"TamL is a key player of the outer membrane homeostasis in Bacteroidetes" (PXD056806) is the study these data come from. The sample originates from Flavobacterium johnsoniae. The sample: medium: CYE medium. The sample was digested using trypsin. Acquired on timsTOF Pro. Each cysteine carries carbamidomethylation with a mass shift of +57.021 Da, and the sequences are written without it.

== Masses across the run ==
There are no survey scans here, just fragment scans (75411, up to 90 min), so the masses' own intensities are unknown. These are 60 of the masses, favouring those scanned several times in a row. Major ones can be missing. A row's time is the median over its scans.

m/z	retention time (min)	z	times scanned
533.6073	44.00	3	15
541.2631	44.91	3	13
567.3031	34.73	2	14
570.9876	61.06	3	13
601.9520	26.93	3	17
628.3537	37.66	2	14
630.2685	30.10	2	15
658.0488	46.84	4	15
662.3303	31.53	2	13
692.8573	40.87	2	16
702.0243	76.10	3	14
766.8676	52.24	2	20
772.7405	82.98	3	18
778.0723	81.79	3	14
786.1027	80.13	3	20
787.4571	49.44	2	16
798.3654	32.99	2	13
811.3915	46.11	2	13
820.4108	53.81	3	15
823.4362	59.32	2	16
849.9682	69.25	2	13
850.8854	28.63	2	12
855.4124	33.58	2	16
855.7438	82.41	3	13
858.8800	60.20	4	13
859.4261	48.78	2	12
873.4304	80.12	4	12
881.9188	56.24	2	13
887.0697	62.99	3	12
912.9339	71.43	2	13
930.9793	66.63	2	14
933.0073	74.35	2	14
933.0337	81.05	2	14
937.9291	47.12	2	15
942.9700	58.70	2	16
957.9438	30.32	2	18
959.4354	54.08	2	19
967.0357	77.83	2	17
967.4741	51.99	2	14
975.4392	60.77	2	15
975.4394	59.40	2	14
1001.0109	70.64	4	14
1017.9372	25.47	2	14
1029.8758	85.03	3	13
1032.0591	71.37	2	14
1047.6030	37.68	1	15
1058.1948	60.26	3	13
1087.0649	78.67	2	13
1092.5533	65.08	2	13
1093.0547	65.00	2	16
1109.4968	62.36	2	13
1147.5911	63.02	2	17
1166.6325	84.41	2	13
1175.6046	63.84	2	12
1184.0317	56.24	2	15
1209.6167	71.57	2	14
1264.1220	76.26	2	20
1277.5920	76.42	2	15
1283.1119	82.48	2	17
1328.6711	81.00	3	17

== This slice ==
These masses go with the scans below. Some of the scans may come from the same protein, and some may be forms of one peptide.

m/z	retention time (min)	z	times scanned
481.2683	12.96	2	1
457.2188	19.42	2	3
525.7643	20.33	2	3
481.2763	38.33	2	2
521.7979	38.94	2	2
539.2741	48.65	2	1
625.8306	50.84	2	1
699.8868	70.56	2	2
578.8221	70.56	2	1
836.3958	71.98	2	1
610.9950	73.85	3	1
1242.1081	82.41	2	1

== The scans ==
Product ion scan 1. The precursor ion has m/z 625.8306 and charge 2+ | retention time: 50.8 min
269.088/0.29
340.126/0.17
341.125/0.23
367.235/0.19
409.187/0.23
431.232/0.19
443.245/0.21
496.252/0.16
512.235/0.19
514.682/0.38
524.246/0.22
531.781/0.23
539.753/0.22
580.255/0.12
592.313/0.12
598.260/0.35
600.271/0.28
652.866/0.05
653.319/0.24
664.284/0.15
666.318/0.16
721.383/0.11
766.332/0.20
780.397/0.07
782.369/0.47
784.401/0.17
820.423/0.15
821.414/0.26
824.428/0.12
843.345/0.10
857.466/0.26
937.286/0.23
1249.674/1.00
Possible peptides:
1. IVAM[Oxidation]PSSNLFR	60%
2. none of these	40%
Marked peaks:
269.088/0.29 <none>
340.126/0.17 <none>
341.125/0.23 <none>
367.235/0.19 <b4-CH4SO>
409.187/0.23 <none>
431.232/0.19 <b4>
443.245/0.21 <none>
496.252/0.16 <none>
512.235/0.19 <none>
514.682/0.38 <none>
524.246/0.22 <none>
531.781/0.23 <none>
539.753/0.22 <none>
580.255/0.12 <none>
592.313/0.12 <none>
598.260/0.35 <none>
600.271/0.28 <none>
652.866/0.05 <none>
653.319/0.24 <none>
664.284/0.15 <none>
666.318/0.16 <none>
721.383/0.11 <none>
766.332/0.20 <none>
780.397/0.07 <none>
782.369/0.47 <none>
784.401/0.17 <none>
820.423/0.15 <y7>
821.414/0.26 <none>
824.428/0.12 <none>
843.345/0.10 <none>
857.466/0.26 <none>
937.286/0.23 <none>
1249.674/1.00 <none>

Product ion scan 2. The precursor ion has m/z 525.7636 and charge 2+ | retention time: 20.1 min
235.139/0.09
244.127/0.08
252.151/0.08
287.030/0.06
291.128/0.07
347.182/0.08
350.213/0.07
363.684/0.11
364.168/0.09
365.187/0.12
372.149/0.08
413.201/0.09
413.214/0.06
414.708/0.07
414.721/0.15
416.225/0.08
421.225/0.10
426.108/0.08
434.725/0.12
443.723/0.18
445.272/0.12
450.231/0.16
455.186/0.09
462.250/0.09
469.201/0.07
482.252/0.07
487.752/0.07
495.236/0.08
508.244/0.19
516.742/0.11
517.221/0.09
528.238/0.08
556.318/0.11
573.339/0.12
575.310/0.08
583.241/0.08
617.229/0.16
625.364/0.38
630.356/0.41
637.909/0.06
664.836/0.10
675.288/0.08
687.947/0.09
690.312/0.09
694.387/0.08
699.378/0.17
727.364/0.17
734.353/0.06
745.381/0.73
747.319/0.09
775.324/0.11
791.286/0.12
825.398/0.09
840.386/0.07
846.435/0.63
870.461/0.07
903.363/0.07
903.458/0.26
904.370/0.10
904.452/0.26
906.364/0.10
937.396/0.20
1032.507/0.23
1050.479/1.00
Possible peptides:
1. FGTN[Deamidated]GQANLK	99%
Marked peaks:
235.139/0.09 <none>
244.127/0.08 <none>
252.151/0.08 <none>
287.030/0.06 <none>
291.128/0.07 <none>
347.182/0.08 <none>
350.213/0.07 <none>
363.684/0.11 <none>
364.168/0.09 <none>
365.187/0.12 <none>
372.149/0.08 <N[Deamidated]GQA internal>
413.201/0.09 <none>
413.214/0.06 <none>
414.708/0.07 <y8-H2O++>
414.721/0.15 <none>
416.225/0.08 <none>
421.225/0.10 <none>
426.108/0.08 <none>
434.725/0.12 <none>
443.723/0.18 <y9-NH3++>
445.272/0.12 <y4>
450.231/0.16 <none>
455.186/0.09 <none>
462.250/0.09 <none>
469.201/0.07 <none>
482.252/0.07 <none>
487.752/0.07 <none>
495.236/0.08 <none>
508.244/0.19 <none>
516.742/0.11 <none>
517.221/0.09 <none>
528.238/0.08 <none>
556.318/0.11 <y5-NH3>
573.339/0.12 <y5>
575.310/0.08 <none>
583.241/0.08 <none>
617.229/0.16 <none>
625.364/0.38 <none>
630.356/0.41 <y6>
637.909/0.06 <none>
664.836/0.10 <none>
675.288/0.08 <none>
687.947/0.09 <none>
690.312/0.09 <none>
694.387/0.08 <none>
699.378/0.17 <none>
727.364/0.17 <none>
734.353/0.06 <none>
745.381/0.73 <y7>
747.319/0.09 <none>
775.324/0.11 <none>
791.286/0.12 <none>
825.398/0.09 <none>
840.386/0.07 <none>
846.435/0.63 <y8>
870.461/0.07 <none>
903.363/0.07 <none>
903.458/0.26 <y9>
904.370/0.10 <none>
904.452/0.26 <none>
906.364/0.10 <none>
937.396/0.20 <none>
1032.507/0.23 <none>
1050.479/1.00 <none>

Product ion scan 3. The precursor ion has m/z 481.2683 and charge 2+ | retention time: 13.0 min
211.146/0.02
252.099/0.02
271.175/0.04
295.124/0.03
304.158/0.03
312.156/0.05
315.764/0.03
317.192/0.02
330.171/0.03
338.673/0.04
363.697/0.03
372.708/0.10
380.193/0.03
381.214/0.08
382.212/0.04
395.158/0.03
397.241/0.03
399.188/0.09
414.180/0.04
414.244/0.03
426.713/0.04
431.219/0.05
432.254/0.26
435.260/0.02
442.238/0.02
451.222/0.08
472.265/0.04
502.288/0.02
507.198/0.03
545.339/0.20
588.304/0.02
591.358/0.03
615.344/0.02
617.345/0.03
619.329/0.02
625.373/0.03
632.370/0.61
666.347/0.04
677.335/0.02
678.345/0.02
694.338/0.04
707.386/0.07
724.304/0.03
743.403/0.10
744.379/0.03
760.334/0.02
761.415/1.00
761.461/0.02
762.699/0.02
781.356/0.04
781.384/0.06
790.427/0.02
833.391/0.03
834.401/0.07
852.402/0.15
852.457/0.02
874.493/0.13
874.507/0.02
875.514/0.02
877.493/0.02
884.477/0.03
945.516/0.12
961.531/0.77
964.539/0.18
Possible peptides:
1. SLESLKER	99%
Marked peaks:
211.146/0.02 <none>
252.099/0.02 <none>
271.175/0.04 <none>
295.124/0.03 <none>
304.158/0.03 <y2>
312.156/0.05 <b3-H2O>
315.764/0.03 <none>
317.192/0.02 <none>
330.171/0.03 <b3>
338.673/0.04 <none>
363.697/0.03 <none>
372.708/0.10 <none>
380.193/0.03 <none>
381.214/0.08 <y6++>
382.212/0.04 <none>
395.158/0.03 <none>
397.241/0.03 <none>
399.188/0.09 <b4-H2O>
414.180/0.04 <none>
414.244/0.03 <y3-H2O>
426.713/0.04 <none>
431.219/0.05 <none>
432.254/0.26 <y3>
435.260/0.02 <none>
442.238/0.02 <none>
451.222/0.08 <none>
472.265/0.04 <precursor-H2O++>
502.288/0.02 <none>
507.198/0.03 <none>
545.339/0.20 <y4>
588.304/0.02 <none>
591.358/0.03 <none>
615.344/0.02 <y5-NH3>
617.345/0.03 <none>
619.329/0.02 <none>
625.373/0.03 <none>
632.370/0.61 <y5>
666.347/0.04 <none>
677.335/0.02 <none>
678.345/0.02 <none>
694.338/0.04 <none>
707.386/0.07 <none>
724.304/0.03 <none>
743.403/0.10 <y6-H2O>
744.379/0.03 <y6-NH3>
760.334/0.02 <none>
761.415/1.00 <y6>
761.461/0.02 <none>
762.699/0.02 <none>
781.356/0.04 <none>
781.384/0.06 <none>
790.427/0.02 <none>
833.391/0.03 <none>
834.401/0.07 <none>
852.402/0.15 <none>
852.457/0.02 <none>
874.493/0.13 <y7>
874.507/0.02 <none>
875.514/0.02 <none>
877.493/0.02 <none>
884.477/0.03 <none>
945.516/0.12 <none>
961.531/0.77 <precursor>
964.539/0.18 <none>

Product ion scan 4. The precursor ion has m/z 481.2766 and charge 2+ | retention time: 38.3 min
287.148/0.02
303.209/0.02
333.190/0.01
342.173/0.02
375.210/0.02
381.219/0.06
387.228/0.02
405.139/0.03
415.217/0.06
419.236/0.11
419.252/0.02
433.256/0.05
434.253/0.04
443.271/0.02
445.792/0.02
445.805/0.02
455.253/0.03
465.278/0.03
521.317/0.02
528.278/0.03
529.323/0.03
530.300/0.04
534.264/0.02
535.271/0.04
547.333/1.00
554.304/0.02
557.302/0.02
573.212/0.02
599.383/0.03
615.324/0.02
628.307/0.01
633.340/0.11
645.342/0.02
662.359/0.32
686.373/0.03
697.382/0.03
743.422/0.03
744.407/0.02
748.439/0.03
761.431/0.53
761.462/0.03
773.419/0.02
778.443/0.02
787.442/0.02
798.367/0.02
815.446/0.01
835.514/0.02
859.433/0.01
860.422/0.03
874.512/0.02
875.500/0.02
Possible peptides:
1. SIVDPFRK	99%
Marked peaks:
287.148/0.02 <none>
303.209/0.02 <y2>
333.190/0.01 <none>
342.173/0.02 <none>
375.210/0.02 <none>
381.219/0.06 <y6++>
387.228/0.02 <none>
405.139/0.03 <none>
415.217/0.06 <b4>
419.236/0.11 <none>
419.252/0.02 <none>
433.256/0.05 <y3-NH3>
434.253/0.04 <none>
443.271/0.02 <none>
445.792/0.02 <none>
445.805/0.02 <none>
455.253/0.03 <none>
465.278/0.03 <none>
521.317/0.02 <none>
528.278/0.03 <none>
529.323/0.03 <y4-H2O>
530.300/0.04 <y4-NH3>
534.264/0.02 <none>
535.271/0.04 <none>
547.333/1.00 <y4>
554.304/0.02 <none>
557.302/0.02 <none>
573.212/0.02 <none>
599.383/0.03 <none>
615.324/0.02 <none>
628.307/0.01 <none>
633.340/0.11 <none>
645.342/0.02 <y5-NH3>
662.359/0.32 <y5>
686.373/0.03 <none>
697.382/0.03 <none>
743.422/0.03 <y6-H2O>
744.407/0.02 <y6-NH3>
748.439/0.03 <none>
761.431/0.53 <y6>
761.462/0.03 <none>
773.419/0.02 <none>
778.443/0.02 <none>
787.442/0.02 <a7>
798.367/0.02 <none>
815.446/0.01 <b7>
835.514/0.02 <none>
859.433/0.01 <none>
860.422/0.03 <none>
874.512/0.02 <y7>
875.500/0.02 <none>

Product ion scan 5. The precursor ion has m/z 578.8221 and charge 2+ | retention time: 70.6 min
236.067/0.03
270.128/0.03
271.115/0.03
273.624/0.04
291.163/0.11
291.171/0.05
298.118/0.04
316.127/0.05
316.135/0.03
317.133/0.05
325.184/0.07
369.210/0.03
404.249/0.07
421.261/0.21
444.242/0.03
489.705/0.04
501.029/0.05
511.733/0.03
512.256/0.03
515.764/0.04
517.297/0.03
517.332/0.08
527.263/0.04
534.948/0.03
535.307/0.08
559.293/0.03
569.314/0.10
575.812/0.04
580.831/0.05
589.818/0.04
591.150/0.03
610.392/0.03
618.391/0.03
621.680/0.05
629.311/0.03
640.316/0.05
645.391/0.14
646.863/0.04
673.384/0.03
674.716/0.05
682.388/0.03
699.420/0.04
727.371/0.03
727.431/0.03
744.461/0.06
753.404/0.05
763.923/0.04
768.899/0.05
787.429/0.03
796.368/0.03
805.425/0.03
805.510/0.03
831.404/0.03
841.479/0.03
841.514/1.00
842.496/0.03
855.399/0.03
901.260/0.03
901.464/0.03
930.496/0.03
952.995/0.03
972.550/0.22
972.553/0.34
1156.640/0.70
Possible peptides:
1. SPMPVQILSGK	99%
Marked peaks:
236.067/0.03 <none>
270.128/0.03 <none>
271.115/0.03 <none>
273.624/0.04 <none>
291.163/0.11 <y3>
291.171/0.05 <none>
298.118/0.04 <b3-H2O>
316.127/0.05 <none>
316.135/0.03 <b3>
317.133/0.05 <none>
325.184/0.07 <PVQ internal>
369.210/0.03 <none>
404.249/0.07 <y4>
421.261/0.21 <y8++>
444.242/0.03 <none>
489.705/0.04 <none>
501.029/0.05 <none>
511.733/0.03 <none>
512.256/0.03 <b5>
515.764/0.04 <none>
517.297/0.03 <none>
517.332/0.08 <y5>
527.263/0.04 <none>
534.948/0.03 <none>
535.307/0.08 <y10++>
559.293/0.03 <none>
569.314/0.10 <none>
575.812/0.04 <none>
580.831/0.05 <none>
589.818/0.04 <none>
591.150/0.03 <none>
610.392/0.03 <none>
618.391/0.03 <none>
621.680/0.05 <none>
629.311/0.03 <none>
640.316/0.05 <b6>
645.391/0.14 <y6>
646.863/0.04 <none>
673.384/0.03 <none>
674.716/0.05 <none>
682.388/0.03 <none>
699.420/0.04 <none>
727.371/0.03 <none>
727.431/0.03 <y7-NH3>
744.461/0.06 <y7>
753.404/0.05 <b7>
763.923/0.04 <none>
768.899/0.05 <none>
787.429/0.03 <none>
796.368/0.03 <none>
805.425/0.03 <none>
805.510/0.03 <none>
831.404/0.03 <none>
841.479/0.03 <none>
841.514/1.00 <y8>
842.496/0.03 <none>
855.399/0.03 <none>
901.260/0.03 <none>
901.464/0.03 <none>
930.496/0.03 <none>
952.995/0.03 <none>
972.550/0.22 <none>
972.553/0.34 <y9>
1156.640/0.70 <precursor>

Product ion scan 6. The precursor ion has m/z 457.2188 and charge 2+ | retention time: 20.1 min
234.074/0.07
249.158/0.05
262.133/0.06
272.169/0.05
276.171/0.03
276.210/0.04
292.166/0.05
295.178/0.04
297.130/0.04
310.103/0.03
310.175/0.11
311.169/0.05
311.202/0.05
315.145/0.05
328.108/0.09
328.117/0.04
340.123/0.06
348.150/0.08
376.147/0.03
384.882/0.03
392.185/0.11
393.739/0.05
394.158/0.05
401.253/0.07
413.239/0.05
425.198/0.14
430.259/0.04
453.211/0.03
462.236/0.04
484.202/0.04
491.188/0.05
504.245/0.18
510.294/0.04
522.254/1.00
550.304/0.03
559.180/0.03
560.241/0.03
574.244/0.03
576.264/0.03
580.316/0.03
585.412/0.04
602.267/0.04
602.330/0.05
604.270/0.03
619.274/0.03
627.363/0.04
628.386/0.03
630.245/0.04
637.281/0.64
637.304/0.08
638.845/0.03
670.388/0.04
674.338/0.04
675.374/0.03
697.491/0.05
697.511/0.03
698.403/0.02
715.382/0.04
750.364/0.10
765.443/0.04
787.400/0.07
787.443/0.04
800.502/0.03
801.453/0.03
Possible peptides:
1. YIDPDYK	99%
Marked peaks:
234.074/0.07 <none>
249.158/0.05 <a2>
262.133/0.06 <none>
272.169/0.05 <none>
276.171/0.03 <none>
276.210/0.04 <none>
292.166/0.05 <y2-H2O>
295.178/0.04 <none>
297.130/0.04 <none>
310.103/0.03 <none>
310.175/0.11 <y2>
311.169/0.05 <none>
311.202/0.05 <none>
315.145/0.05 <none>
328.108/0.09 <none>
328.117/0.04 <none>
340.123/0.06 <none>
348.150/0.08 <none>
376.147/0.03 <PDY internal>
384.882/0.03 <none>
392.185/0.11 <b3>
393.739/0.05 <none>
394.158/0.05 <none>
401.253/0.07 <none>
413.239/0.05 <none>
425.198/0.14 <y3>
430.259/0.04 <none>
453.211/0.03 <none>
462.236/0.04 <none>
484.202/0.04 <none>
491.188/0.05 <none>
504.245/0.18 <y4-H2O>
510.294/0.04 <none>
522.254/1.00 <y4>
550.304/0.03 <none>
559.180/0.03 <none>
560.241/0.03 <none>
574.244/0.03 <none>
576.264/0.03 <none>
580.316/0.03 <none>
585.412/0.04 <none>
602.267/0.04 <none>
602.330/0.05 <none>
604.270/0.03 <none>
619.274/0.03 <y5-H2O>
627.363/0.04 <none>
628.386/0.03 <none>
630.245/0.04 <none>
637.281/0.64 <y5>
637.304/0.08 <none>
638.845/0.03 <none>
670.388/0.04 <none>
674.338/0.04 <none>
675.374/0.03 <none>
697.491/0.05 <none>
697.511/0.03 <none>
698.403/0.02 <none>
715.382/0.04 <none>
750.364/0.10 <y6>
765.443/0.04 <none>
787.400/0.07 <none>
787.443/0.04 <none>
800.502/0.03 <none>
801.453/0.03 <none>

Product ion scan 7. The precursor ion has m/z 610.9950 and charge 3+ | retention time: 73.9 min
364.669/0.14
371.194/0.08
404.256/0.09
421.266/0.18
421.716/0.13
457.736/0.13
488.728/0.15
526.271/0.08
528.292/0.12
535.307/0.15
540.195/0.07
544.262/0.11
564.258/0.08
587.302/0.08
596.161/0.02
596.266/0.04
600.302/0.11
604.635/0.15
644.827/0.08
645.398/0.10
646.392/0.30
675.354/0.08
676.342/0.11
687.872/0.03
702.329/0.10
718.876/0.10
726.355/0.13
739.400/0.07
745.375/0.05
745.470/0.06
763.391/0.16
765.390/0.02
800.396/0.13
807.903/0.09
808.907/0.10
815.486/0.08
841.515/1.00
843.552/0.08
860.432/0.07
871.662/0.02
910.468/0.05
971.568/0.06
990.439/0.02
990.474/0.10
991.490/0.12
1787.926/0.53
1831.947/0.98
Relative to scan 5, this peptide measures about 674.33 Da heavier. The peaks in common include that scan's y4, y6, y8, y8++ and y10++. Moved by the same mass: that scan's b3 to 990.474 (b8 here).
Possible peptides:
1. EFRIESPMPVQILSGK	90%
Marked peaks:
364.669/0.14 <none>
371.194/0.08 <none>
404.256/0.09 <y4>
421.266/0.18 <y8++>
421.716/0.13 <none>
457.736/0.13 <none>
488.728/0.15 <none>
526.271/0.08 <none>
528.292/0.12 <b4-H2O>
535.307/0.15 <y10++>
540.195/0.07 <none>
544.262/0.11 <b9++>
564.258/0.08 <none>
587.302/0.08 <none>
596.161/0.02 <none>
596.266/0.04 <none>
600.302/0.11 <none>
604.635/0.15 <none>
644.827/0.08 <none>
645.398/0.10 <y6>
646.392/0.30 <none>
675.354/0.08 <b5>
676.342/0.11 <none>
687.872/0.03 <none>
702.329/0.10 <none>
718.876/0.10 <none>
726.355/0.13 <none>
739.400/0.07 <none>
745.375/0.05 <none>
745.470/0.06 <none>
763.391/0.16 <none>
765.390/0.02 <none>
800.396/0.13 <none>
807.903/0.09 <none>
808.907/0.10 <none>
815.486/0.08 <none>
841.515/1.00 <y8>
843.552/0.08 <none>
860.432/0.07 <none>
871.662/0.02 <none>
910.468/0.05 <none>
971.568/0.06 <none>
990.439/0.02 <none>
990.474/0.10 <b8>
991.490/0.12 <none>
1787.926/0.53 <none>
1831.947/0.98 <none>

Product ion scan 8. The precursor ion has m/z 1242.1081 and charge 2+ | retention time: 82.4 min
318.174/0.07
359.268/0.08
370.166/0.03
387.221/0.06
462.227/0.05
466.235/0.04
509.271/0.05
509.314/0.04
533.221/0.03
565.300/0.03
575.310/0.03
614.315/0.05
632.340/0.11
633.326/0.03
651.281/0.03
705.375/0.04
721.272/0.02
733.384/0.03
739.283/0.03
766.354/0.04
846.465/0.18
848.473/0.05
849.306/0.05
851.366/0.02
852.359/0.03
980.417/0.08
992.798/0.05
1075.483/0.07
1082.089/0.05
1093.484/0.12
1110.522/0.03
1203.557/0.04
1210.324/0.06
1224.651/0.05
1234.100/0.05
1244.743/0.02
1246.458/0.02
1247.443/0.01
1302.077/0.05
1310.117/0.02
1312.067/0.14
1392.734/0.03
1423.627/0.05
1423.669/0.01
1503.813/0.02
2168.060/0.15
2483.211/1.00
Possible peptides:
1. SIDVCEFELPNFSVLTGLNGSGK	90%
Marked peaks:
318.174/0.07 <none>
359.268/0.08 <none>
370.166/0.03 <none>
387.221/0.06 <none>
462.227/0.05 <y5>
466.235/0.04 <none>
509.271/0.05 <none>
509.314/0.04 <none>
533.221/0.03 <none>
565.300/0.03 <none>
575.310/0.03 <y6>
614.315/0.05 <y7-H2O>
632.340/0.11 <y7>
633.326/0.03 <none>
651.281/0.03 <none>
705.375/0.04 <none>
721.272/0.02 <none>
733.384/0.03 <y8>
739.283/0.03 <none>
766.354/0.04 <none>
846.465/0.18 <y9>
848.473/0.05 <none>
849.306/0.05 <none>
851.366/0.02 <b7>
852.359/0.03 <none>
980.417/0.08 <b8>
992.798/0.05 <none>
1075.483/0.07 <b9-H2O>
1082.089/0.05 <none>
1093.484/0.12 <b9>
1110.522/0.03 <none>
1203.557/0.04 <none>
1210.324/0.06 <none>
1224.651/0.05 <none>
1234.100/0.05 <none>
1244.743/0.02 <none>
1246.458/0.02 <none>
1247.443/0.01 <none>
1302.077/0.05 <none>
1310.117/0.02 <none>
1312.067/0.14 <none>
1392.734/0.03 <none>
1423.627/0.05 <none>
1423.669/0.01 <none>
1503.813/0.02 <y15>
2168.060/0.15 <y20>
2483.211/1.00 <precursor>

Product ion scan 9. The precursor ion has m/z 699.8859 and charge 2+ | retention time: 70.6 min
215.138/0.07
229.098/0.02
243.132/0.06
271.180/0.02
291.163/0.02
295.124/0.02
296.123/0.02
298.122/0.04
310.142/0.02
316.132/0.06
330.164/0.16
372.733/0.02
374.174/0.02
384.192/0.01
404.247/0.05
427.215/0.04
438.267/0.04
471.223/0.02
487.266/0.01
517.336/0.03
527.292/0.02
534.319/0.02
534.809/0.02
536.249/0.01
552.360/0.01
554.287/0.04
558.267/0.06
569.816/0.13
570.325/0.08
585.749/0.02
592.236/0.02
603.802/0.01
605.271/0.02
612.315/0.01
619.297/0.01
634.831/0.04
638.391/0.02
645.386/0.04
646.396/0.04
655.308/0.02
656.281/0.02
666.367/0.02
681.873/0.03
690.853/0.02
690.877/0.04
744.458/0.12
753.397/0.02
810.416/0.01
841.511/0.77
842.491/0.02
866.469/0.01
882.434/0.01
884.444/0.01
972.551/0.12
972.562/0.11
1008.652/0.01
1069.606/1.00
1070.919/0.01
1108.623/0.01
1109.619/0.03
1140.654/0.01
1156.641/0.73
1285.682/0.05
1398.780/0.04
Relative to scan 5, this peptide measures about 242.13 Da heavier. Shared peaks include that scan's y3, y4, y5, y6, y7, y8 and y9. Shifted by that mass: scan 5's b3 to 558.267 (b5 here), b6 to 882.434 (b8 here).
Possible peptides:
1. IESPMPVQILSGK	99%
Marked peaks:
215.138/0.07 <a2>
229.098/0.02 <PM internal>
243.132/0.06 <b2>
271.180/0.02 <none>
291.163/0.02 <y3>
295.124/0.02 <none>
296.123/0.02 <none>
298.122/0.04 <SPM-H2O internal>
310.142/0.02 <none>
316.132/0.06 <SPM internal>
330.164/0.16 <b3>
372.733/0.02 <y7++>
374.174/0.02 <none>
384.192/0.01 <none>
404.247/0.05 <y4>
427.215/0.04 <b4>
438.267/0.04 <PVQI internal>
471.223/0.02 <none>
487.266/0.01 <none>
517.336/0.03 <y5>
527.292/0.02 <none>
534.319/0.02 <none>
534.809/0.02 <none>
536.249/0.01 <none>
552.360/0.01 <none>
554.287/0.04 <none>
558.267/0.06 <b5>
569.816/0.13 <y11-H2O++>
570.325/0.08 <none>
585.749/0.02 <none>
592.236/0.02 <none>
603.802/0.01 <none>
605.271/0.02 <none>
612.315/0.01 <none>
619.297/0.01 <none>
634.831/0.04 <y12-NH3++>
638.391/0.02 <none>
645.386/0.04 <y6>
646.396/0.04 <none>
655.308/0.02 <b6>
656.281/0.02 <none>
666.367/0.02 <none>
681.873/0.03 <none>
690.853/0.02 <none>
690.877/0.04 <precursor-H2O++>
744.458/0.12 <y7>
753.397/0.02 <none>
810.416/0.01 <none>
841.511/0.77 <y8>
842.491/0.02 <none>
866.469/0.01 <none>
882.434/0.01 <b8>
884.444/0.01 <none>
972.551/0.12 <y9>
972.562/0.11 <none>
1008.652/0.01 <none>
1069.606/1.00 <y10>
1070.919/0.01 <none>
1108.623/0.01 <b10>
1109.619/0.03 <none>
1140.654/0.01 <none>
1156.641/0.73 <y11>
1285.682/0.05 <y12>
1398.780/0.04 <none>

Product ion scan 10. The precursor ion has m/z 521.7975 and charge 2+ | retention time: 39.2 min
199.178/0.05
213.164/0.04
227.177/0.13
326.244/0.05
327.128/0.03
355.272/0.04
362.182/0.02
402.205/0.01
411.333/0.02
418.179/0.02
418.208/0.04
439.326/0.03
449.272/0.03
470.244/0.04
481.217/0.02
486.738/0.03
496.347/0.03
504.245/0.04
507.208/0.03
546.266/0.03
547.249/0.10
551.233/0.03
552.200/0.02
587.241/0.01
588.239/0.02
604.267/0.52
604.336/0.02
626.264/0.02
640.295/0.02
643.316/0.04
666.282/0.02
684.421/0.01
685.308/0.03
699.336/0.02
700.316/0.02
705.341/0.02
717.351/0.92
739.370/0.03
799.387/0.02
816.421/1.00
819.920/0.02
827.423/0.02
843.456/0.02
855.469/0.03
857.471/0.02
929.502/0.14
Possible peptides:
1. IIVLGENER	99%
Marked peaks:
199.178/0.05 <a2>
213.164/0.04 <none>
227.177/0.13 <b2>
326.244/0.05 <b3>
327.128/0.03 <none>
355.272/0.04 <none>
362.182/0.02 <none>
402.205/0.01 <none>
411.333/0.02 <a4>
418.179/0.02 <none>
418.208/0.04 <y3>
439.326/0.03 <b4>
449.272/0.03 <none>
470.244/0.04 <none>
481.217/0.02 <none>
486.738/0.03 <none>
496.347/0.03 <b5>
504.245/0.04 <none>
507.208/0.03 <none>
546.266/0.03 <none>
547.249/0.10 <y4>
551.233/0.03 <none>
552.200/0.02 <none>
587.241/0.01 <y5-NH3>
588.239/0.02 <none>
604.267/0.52 <y5>
604.336/0.02 <none>
626.264/0.02 <none>
640.295/0.02 <none>
643.316/0.04 <none>
666.282/0.02 <none>
684.421/0.01 <none>
685.308/0.03 <none>
699.336/0.02 <y6-H2O>
700.316/0.02 <y6-NH3>
705.341/0.02 <none>
717.351/0.92 <y6>
739.370/0.03 <none>
799.387/0.02 <y7-NH3>
816.421/1.00 <y7>
819.920/0.02 <none>
827.423/0.02 <none>
843.456/0.02 <none>
855.469/0.03 <none>
857.471/0.02 <none>
929.502/0.14 <y8>

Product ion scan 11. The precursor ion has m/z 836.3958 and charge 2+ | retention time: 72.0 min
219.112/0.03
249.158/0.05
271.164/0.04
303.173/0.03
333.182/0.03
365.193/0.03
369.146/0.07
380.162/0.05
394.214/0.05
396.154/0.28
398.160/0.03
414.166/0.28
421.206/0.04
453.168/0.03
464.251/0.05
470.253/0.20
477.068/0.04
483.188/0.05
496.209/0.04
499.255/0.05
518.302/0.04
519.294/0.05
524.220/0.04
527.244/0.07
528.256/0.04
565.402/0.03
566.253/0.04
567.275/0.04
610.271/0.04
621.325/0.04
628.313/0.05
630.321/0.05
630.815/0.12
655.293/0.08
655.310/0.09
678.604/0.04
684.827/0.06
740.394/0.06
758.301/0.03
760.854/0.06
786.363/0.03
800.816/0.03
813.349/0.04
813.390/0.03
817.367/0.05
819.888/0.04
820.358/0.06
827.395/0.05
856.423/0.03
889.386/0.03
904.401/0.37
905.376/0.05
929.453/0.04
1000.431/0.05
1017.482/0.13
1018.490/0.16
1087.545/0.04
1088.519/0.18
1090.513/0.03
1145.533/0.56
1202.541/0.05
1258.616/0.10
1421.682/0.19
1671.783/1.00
Possible peptides:
1. YSYLGAISSEMHWK	50%
2. YSYLGALSSEMHWK	50%
The sequence fits with Ile and with Leu.
Marked peaks for the first candidate:
219.112/0.03 <none>
249.158/0.05 <none>
271.164/0.04 <none>
303.173/0.03 <none>
333.182/0.03 <none>
365.193/0.03 <none>
369.146/0.07 <none>
380.162/0.05 <none>
394.214/0.05 <none>
396.154/0.28 <b3-H2O>
398.160/0.03 <none>
414.166/0.28 <b3>
421.206/0.04 <SYLG internal>
453.168/0.03 <none>
464.251/0.05 <none>
470.253/0.20 <y3>
477.068/0.04 <none>
483.188/0.05 <none>
496.209/0.04 <none>
499.255/0.05 <a4>
518.302/0.04 <none>
519.294/0.05 <none>
524.220/0.04 <none>
527.244/0.07 <b4>
528.256/0.04 <none>
565.402/0.03 <none>
566.253/0.04 <b5-H2O>
567.275/0.04 <none>
610.271/0.04 <none>
621.325/0.04 <none>
628.313/0.05 <none>
630.321/0.05 <none>
630.815/0.12 <none>
655.293/0.08 <none>
655.310/0.09 <b6>
678.604/0.04 <none>
684.827/0.06 <none>
740.394/0.06 <none>
758.301/0.03 <none>
760.854/0.06 <none>
786.363/0.03 <none>
800.816/0.03 <none>
813.349/0.04 <none>
813.390/0.03 <none>
817.367/0.05 <y6>
819.888/0.04 <none>
820.358/0.06 <none>
827.395/0.05 <precursor-H2O++>
856.423/0.03 <none>
889.386/0.03 <none>
904.401/0.37 <y7>
905.376/0.05 <none>
929.453/0.04 <none>
1000.431/0.05 <none>
1017.482/0.13 <y8>
1018.490/0.16 <none>
1087.545/0.04 <none>
1088.519/0.18 <y9>
1090.513/0.03 <none>
1145.533/0.56 <y10>
1202.541/0.05 <b11>
1258.616/0.10 <y11>
1421.682/0.19 <y12>
1671.783/1.00 <precursor>

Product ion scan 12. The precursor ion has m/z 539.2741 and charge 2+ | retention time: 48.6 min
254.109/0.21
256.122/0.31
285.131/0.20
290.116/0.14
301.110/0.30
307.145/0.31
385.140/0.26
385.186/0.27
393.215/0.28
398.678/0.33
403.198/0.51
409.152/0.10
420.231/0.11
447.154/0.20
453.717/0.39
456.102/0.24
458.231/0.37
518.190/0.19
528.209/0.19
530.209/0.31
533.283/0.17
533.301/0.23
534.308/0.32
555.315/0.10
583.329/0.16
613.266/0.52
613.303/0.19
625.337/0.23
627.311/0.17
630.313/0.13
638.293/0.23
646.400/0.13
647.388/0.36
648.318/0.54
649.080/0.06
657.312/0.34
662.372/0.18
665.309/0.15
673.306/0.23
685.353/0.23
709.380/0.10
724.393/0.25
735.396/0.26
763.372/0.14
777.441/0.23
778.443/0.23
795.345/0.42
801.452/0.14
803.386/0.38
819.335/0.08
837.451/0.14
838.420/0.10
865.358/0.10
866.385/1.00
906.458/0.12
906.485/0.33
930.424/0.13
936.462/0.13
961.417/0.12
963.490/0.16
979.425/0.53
Possible peptides:
1. NGEMILICK	99%
Marked peaks:
254.109/0.21 <none>
256.122/0.31 <none>
285.131/0.20 <none>
290.116/0.14 <y2-NH3>
301.110/0.30 <none>
307.145/0.31 <y2>
385.140/0.26 <none>
385.186/0.27 <none>
393.215/0.28 <none>
398.678/0.33 <none>
403.198/0.51 <none>
409.152/0.10 <none>
420.231/0.11 <y3>
447.154/0.20 <none>
453.717/0.39 <none>
456.102/0.24 <none>
458.231/0.37 <none>
518.190/0.19 <none>
528.209/0.19 <none>
530.209/0.31 <none>
533.283/0.17 <none>
533.301/0.23 <none>
534.308/0.32 <none>
555.315/0.10 <none>
583.329/0.16 <none>
613.266/0.52 <none>
613.303/0.19 <none>
625.337/0.23 <none>
627.311/0.17 <none>
630.313/0.13 <none>
638.293/0.23 <none>
646.400/0.13 <y5>
647.388/0.36 <none>
648.318/0.54 <none>
649.080/0.06 <none>
657.312/0.34 <none>
662.372/0.18 <none>
665.309/0.15 <none>
673.306/0.23 <none>
685.353/0.23 <none>
709.380/0.10 <none>
724.393/0.25 <none>
735.396/0.26 <none>
763.372/0.14 <none>
777.441/0.23 <y6>
778.443/0.23 <y6 M+1>
795.345/0.42 <none>
801.452/0.14 <none>
803.386/0.38 <none>
819.335/0.08 <none>
837.451/0.14 <none>
838.420/0.10 <none>
865.358/0.10 <none>
866.385/1.00 <none>
906.458/0.12 <none>
906.485/0.33 <y7>
930.424/0.13 <none>
936.462/0.13 <none>
961.417/0.12 <none>
963.490/0.16 <none>
979.425/0.53 <none>

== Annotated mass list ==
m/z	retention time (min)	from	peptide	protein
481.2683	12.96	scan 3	SLESLKER	AAA ATPase (A5FA88)
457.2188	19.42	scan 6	YIDPDYK	TonB-dependent receptor (A5FIR8)
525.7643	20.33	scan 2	FGTN[Deamidated]GQANLK	TonB-dependent receptor (A5FIR8)
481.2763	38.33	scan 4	SIVDPFRK	AAA ATPase (A5FA88)
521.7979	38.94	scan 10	IIVLGENER	AAA ATPase (A5FA88)
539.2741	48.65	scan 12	NGEMILICK	fjo12
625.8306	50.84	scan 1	IVAM[Oxidation]PSSNLFR (uncertain)	TonB-dependent receptor (A5FIR8), if the peptide is right
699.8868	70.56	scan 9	IESPMPVQILSGK	TonB-dependent receptor (A5FIR8)
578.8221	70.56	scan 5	SPMPVQILSGK	TonB-dependent receptor (A5FIR8)
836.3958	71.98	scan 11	YSYLGAISSEMHWK (I or L uncertain)	TonB-dependent receptor (A5FIR8)
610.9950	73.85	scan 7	EFRIESPMPVQILSGK	TonB-dependent receptor (A5FIR8)
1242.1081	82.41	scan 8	SIDVCEFELPNFSVLTGLNGSGK	AAA ATPase (A5FA88)

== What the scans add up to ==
- Scans 2, 5, 6, 7, 9 and 11: 6 peptides of TonB-dependent receptor (Fjoh_1875, A5FIR8). These scans cover residues 58-73, 262-271, 330-336 and 391-404 of its 681 residues. Scan 1 may belong here too.
- Scans 3, 4, 8 and 10: 4 peptides of AAA ATPase (Fjoh_4877, A5FA88). These scans cover residues 12-34, 86-101 and 445-453 of its 591 residues.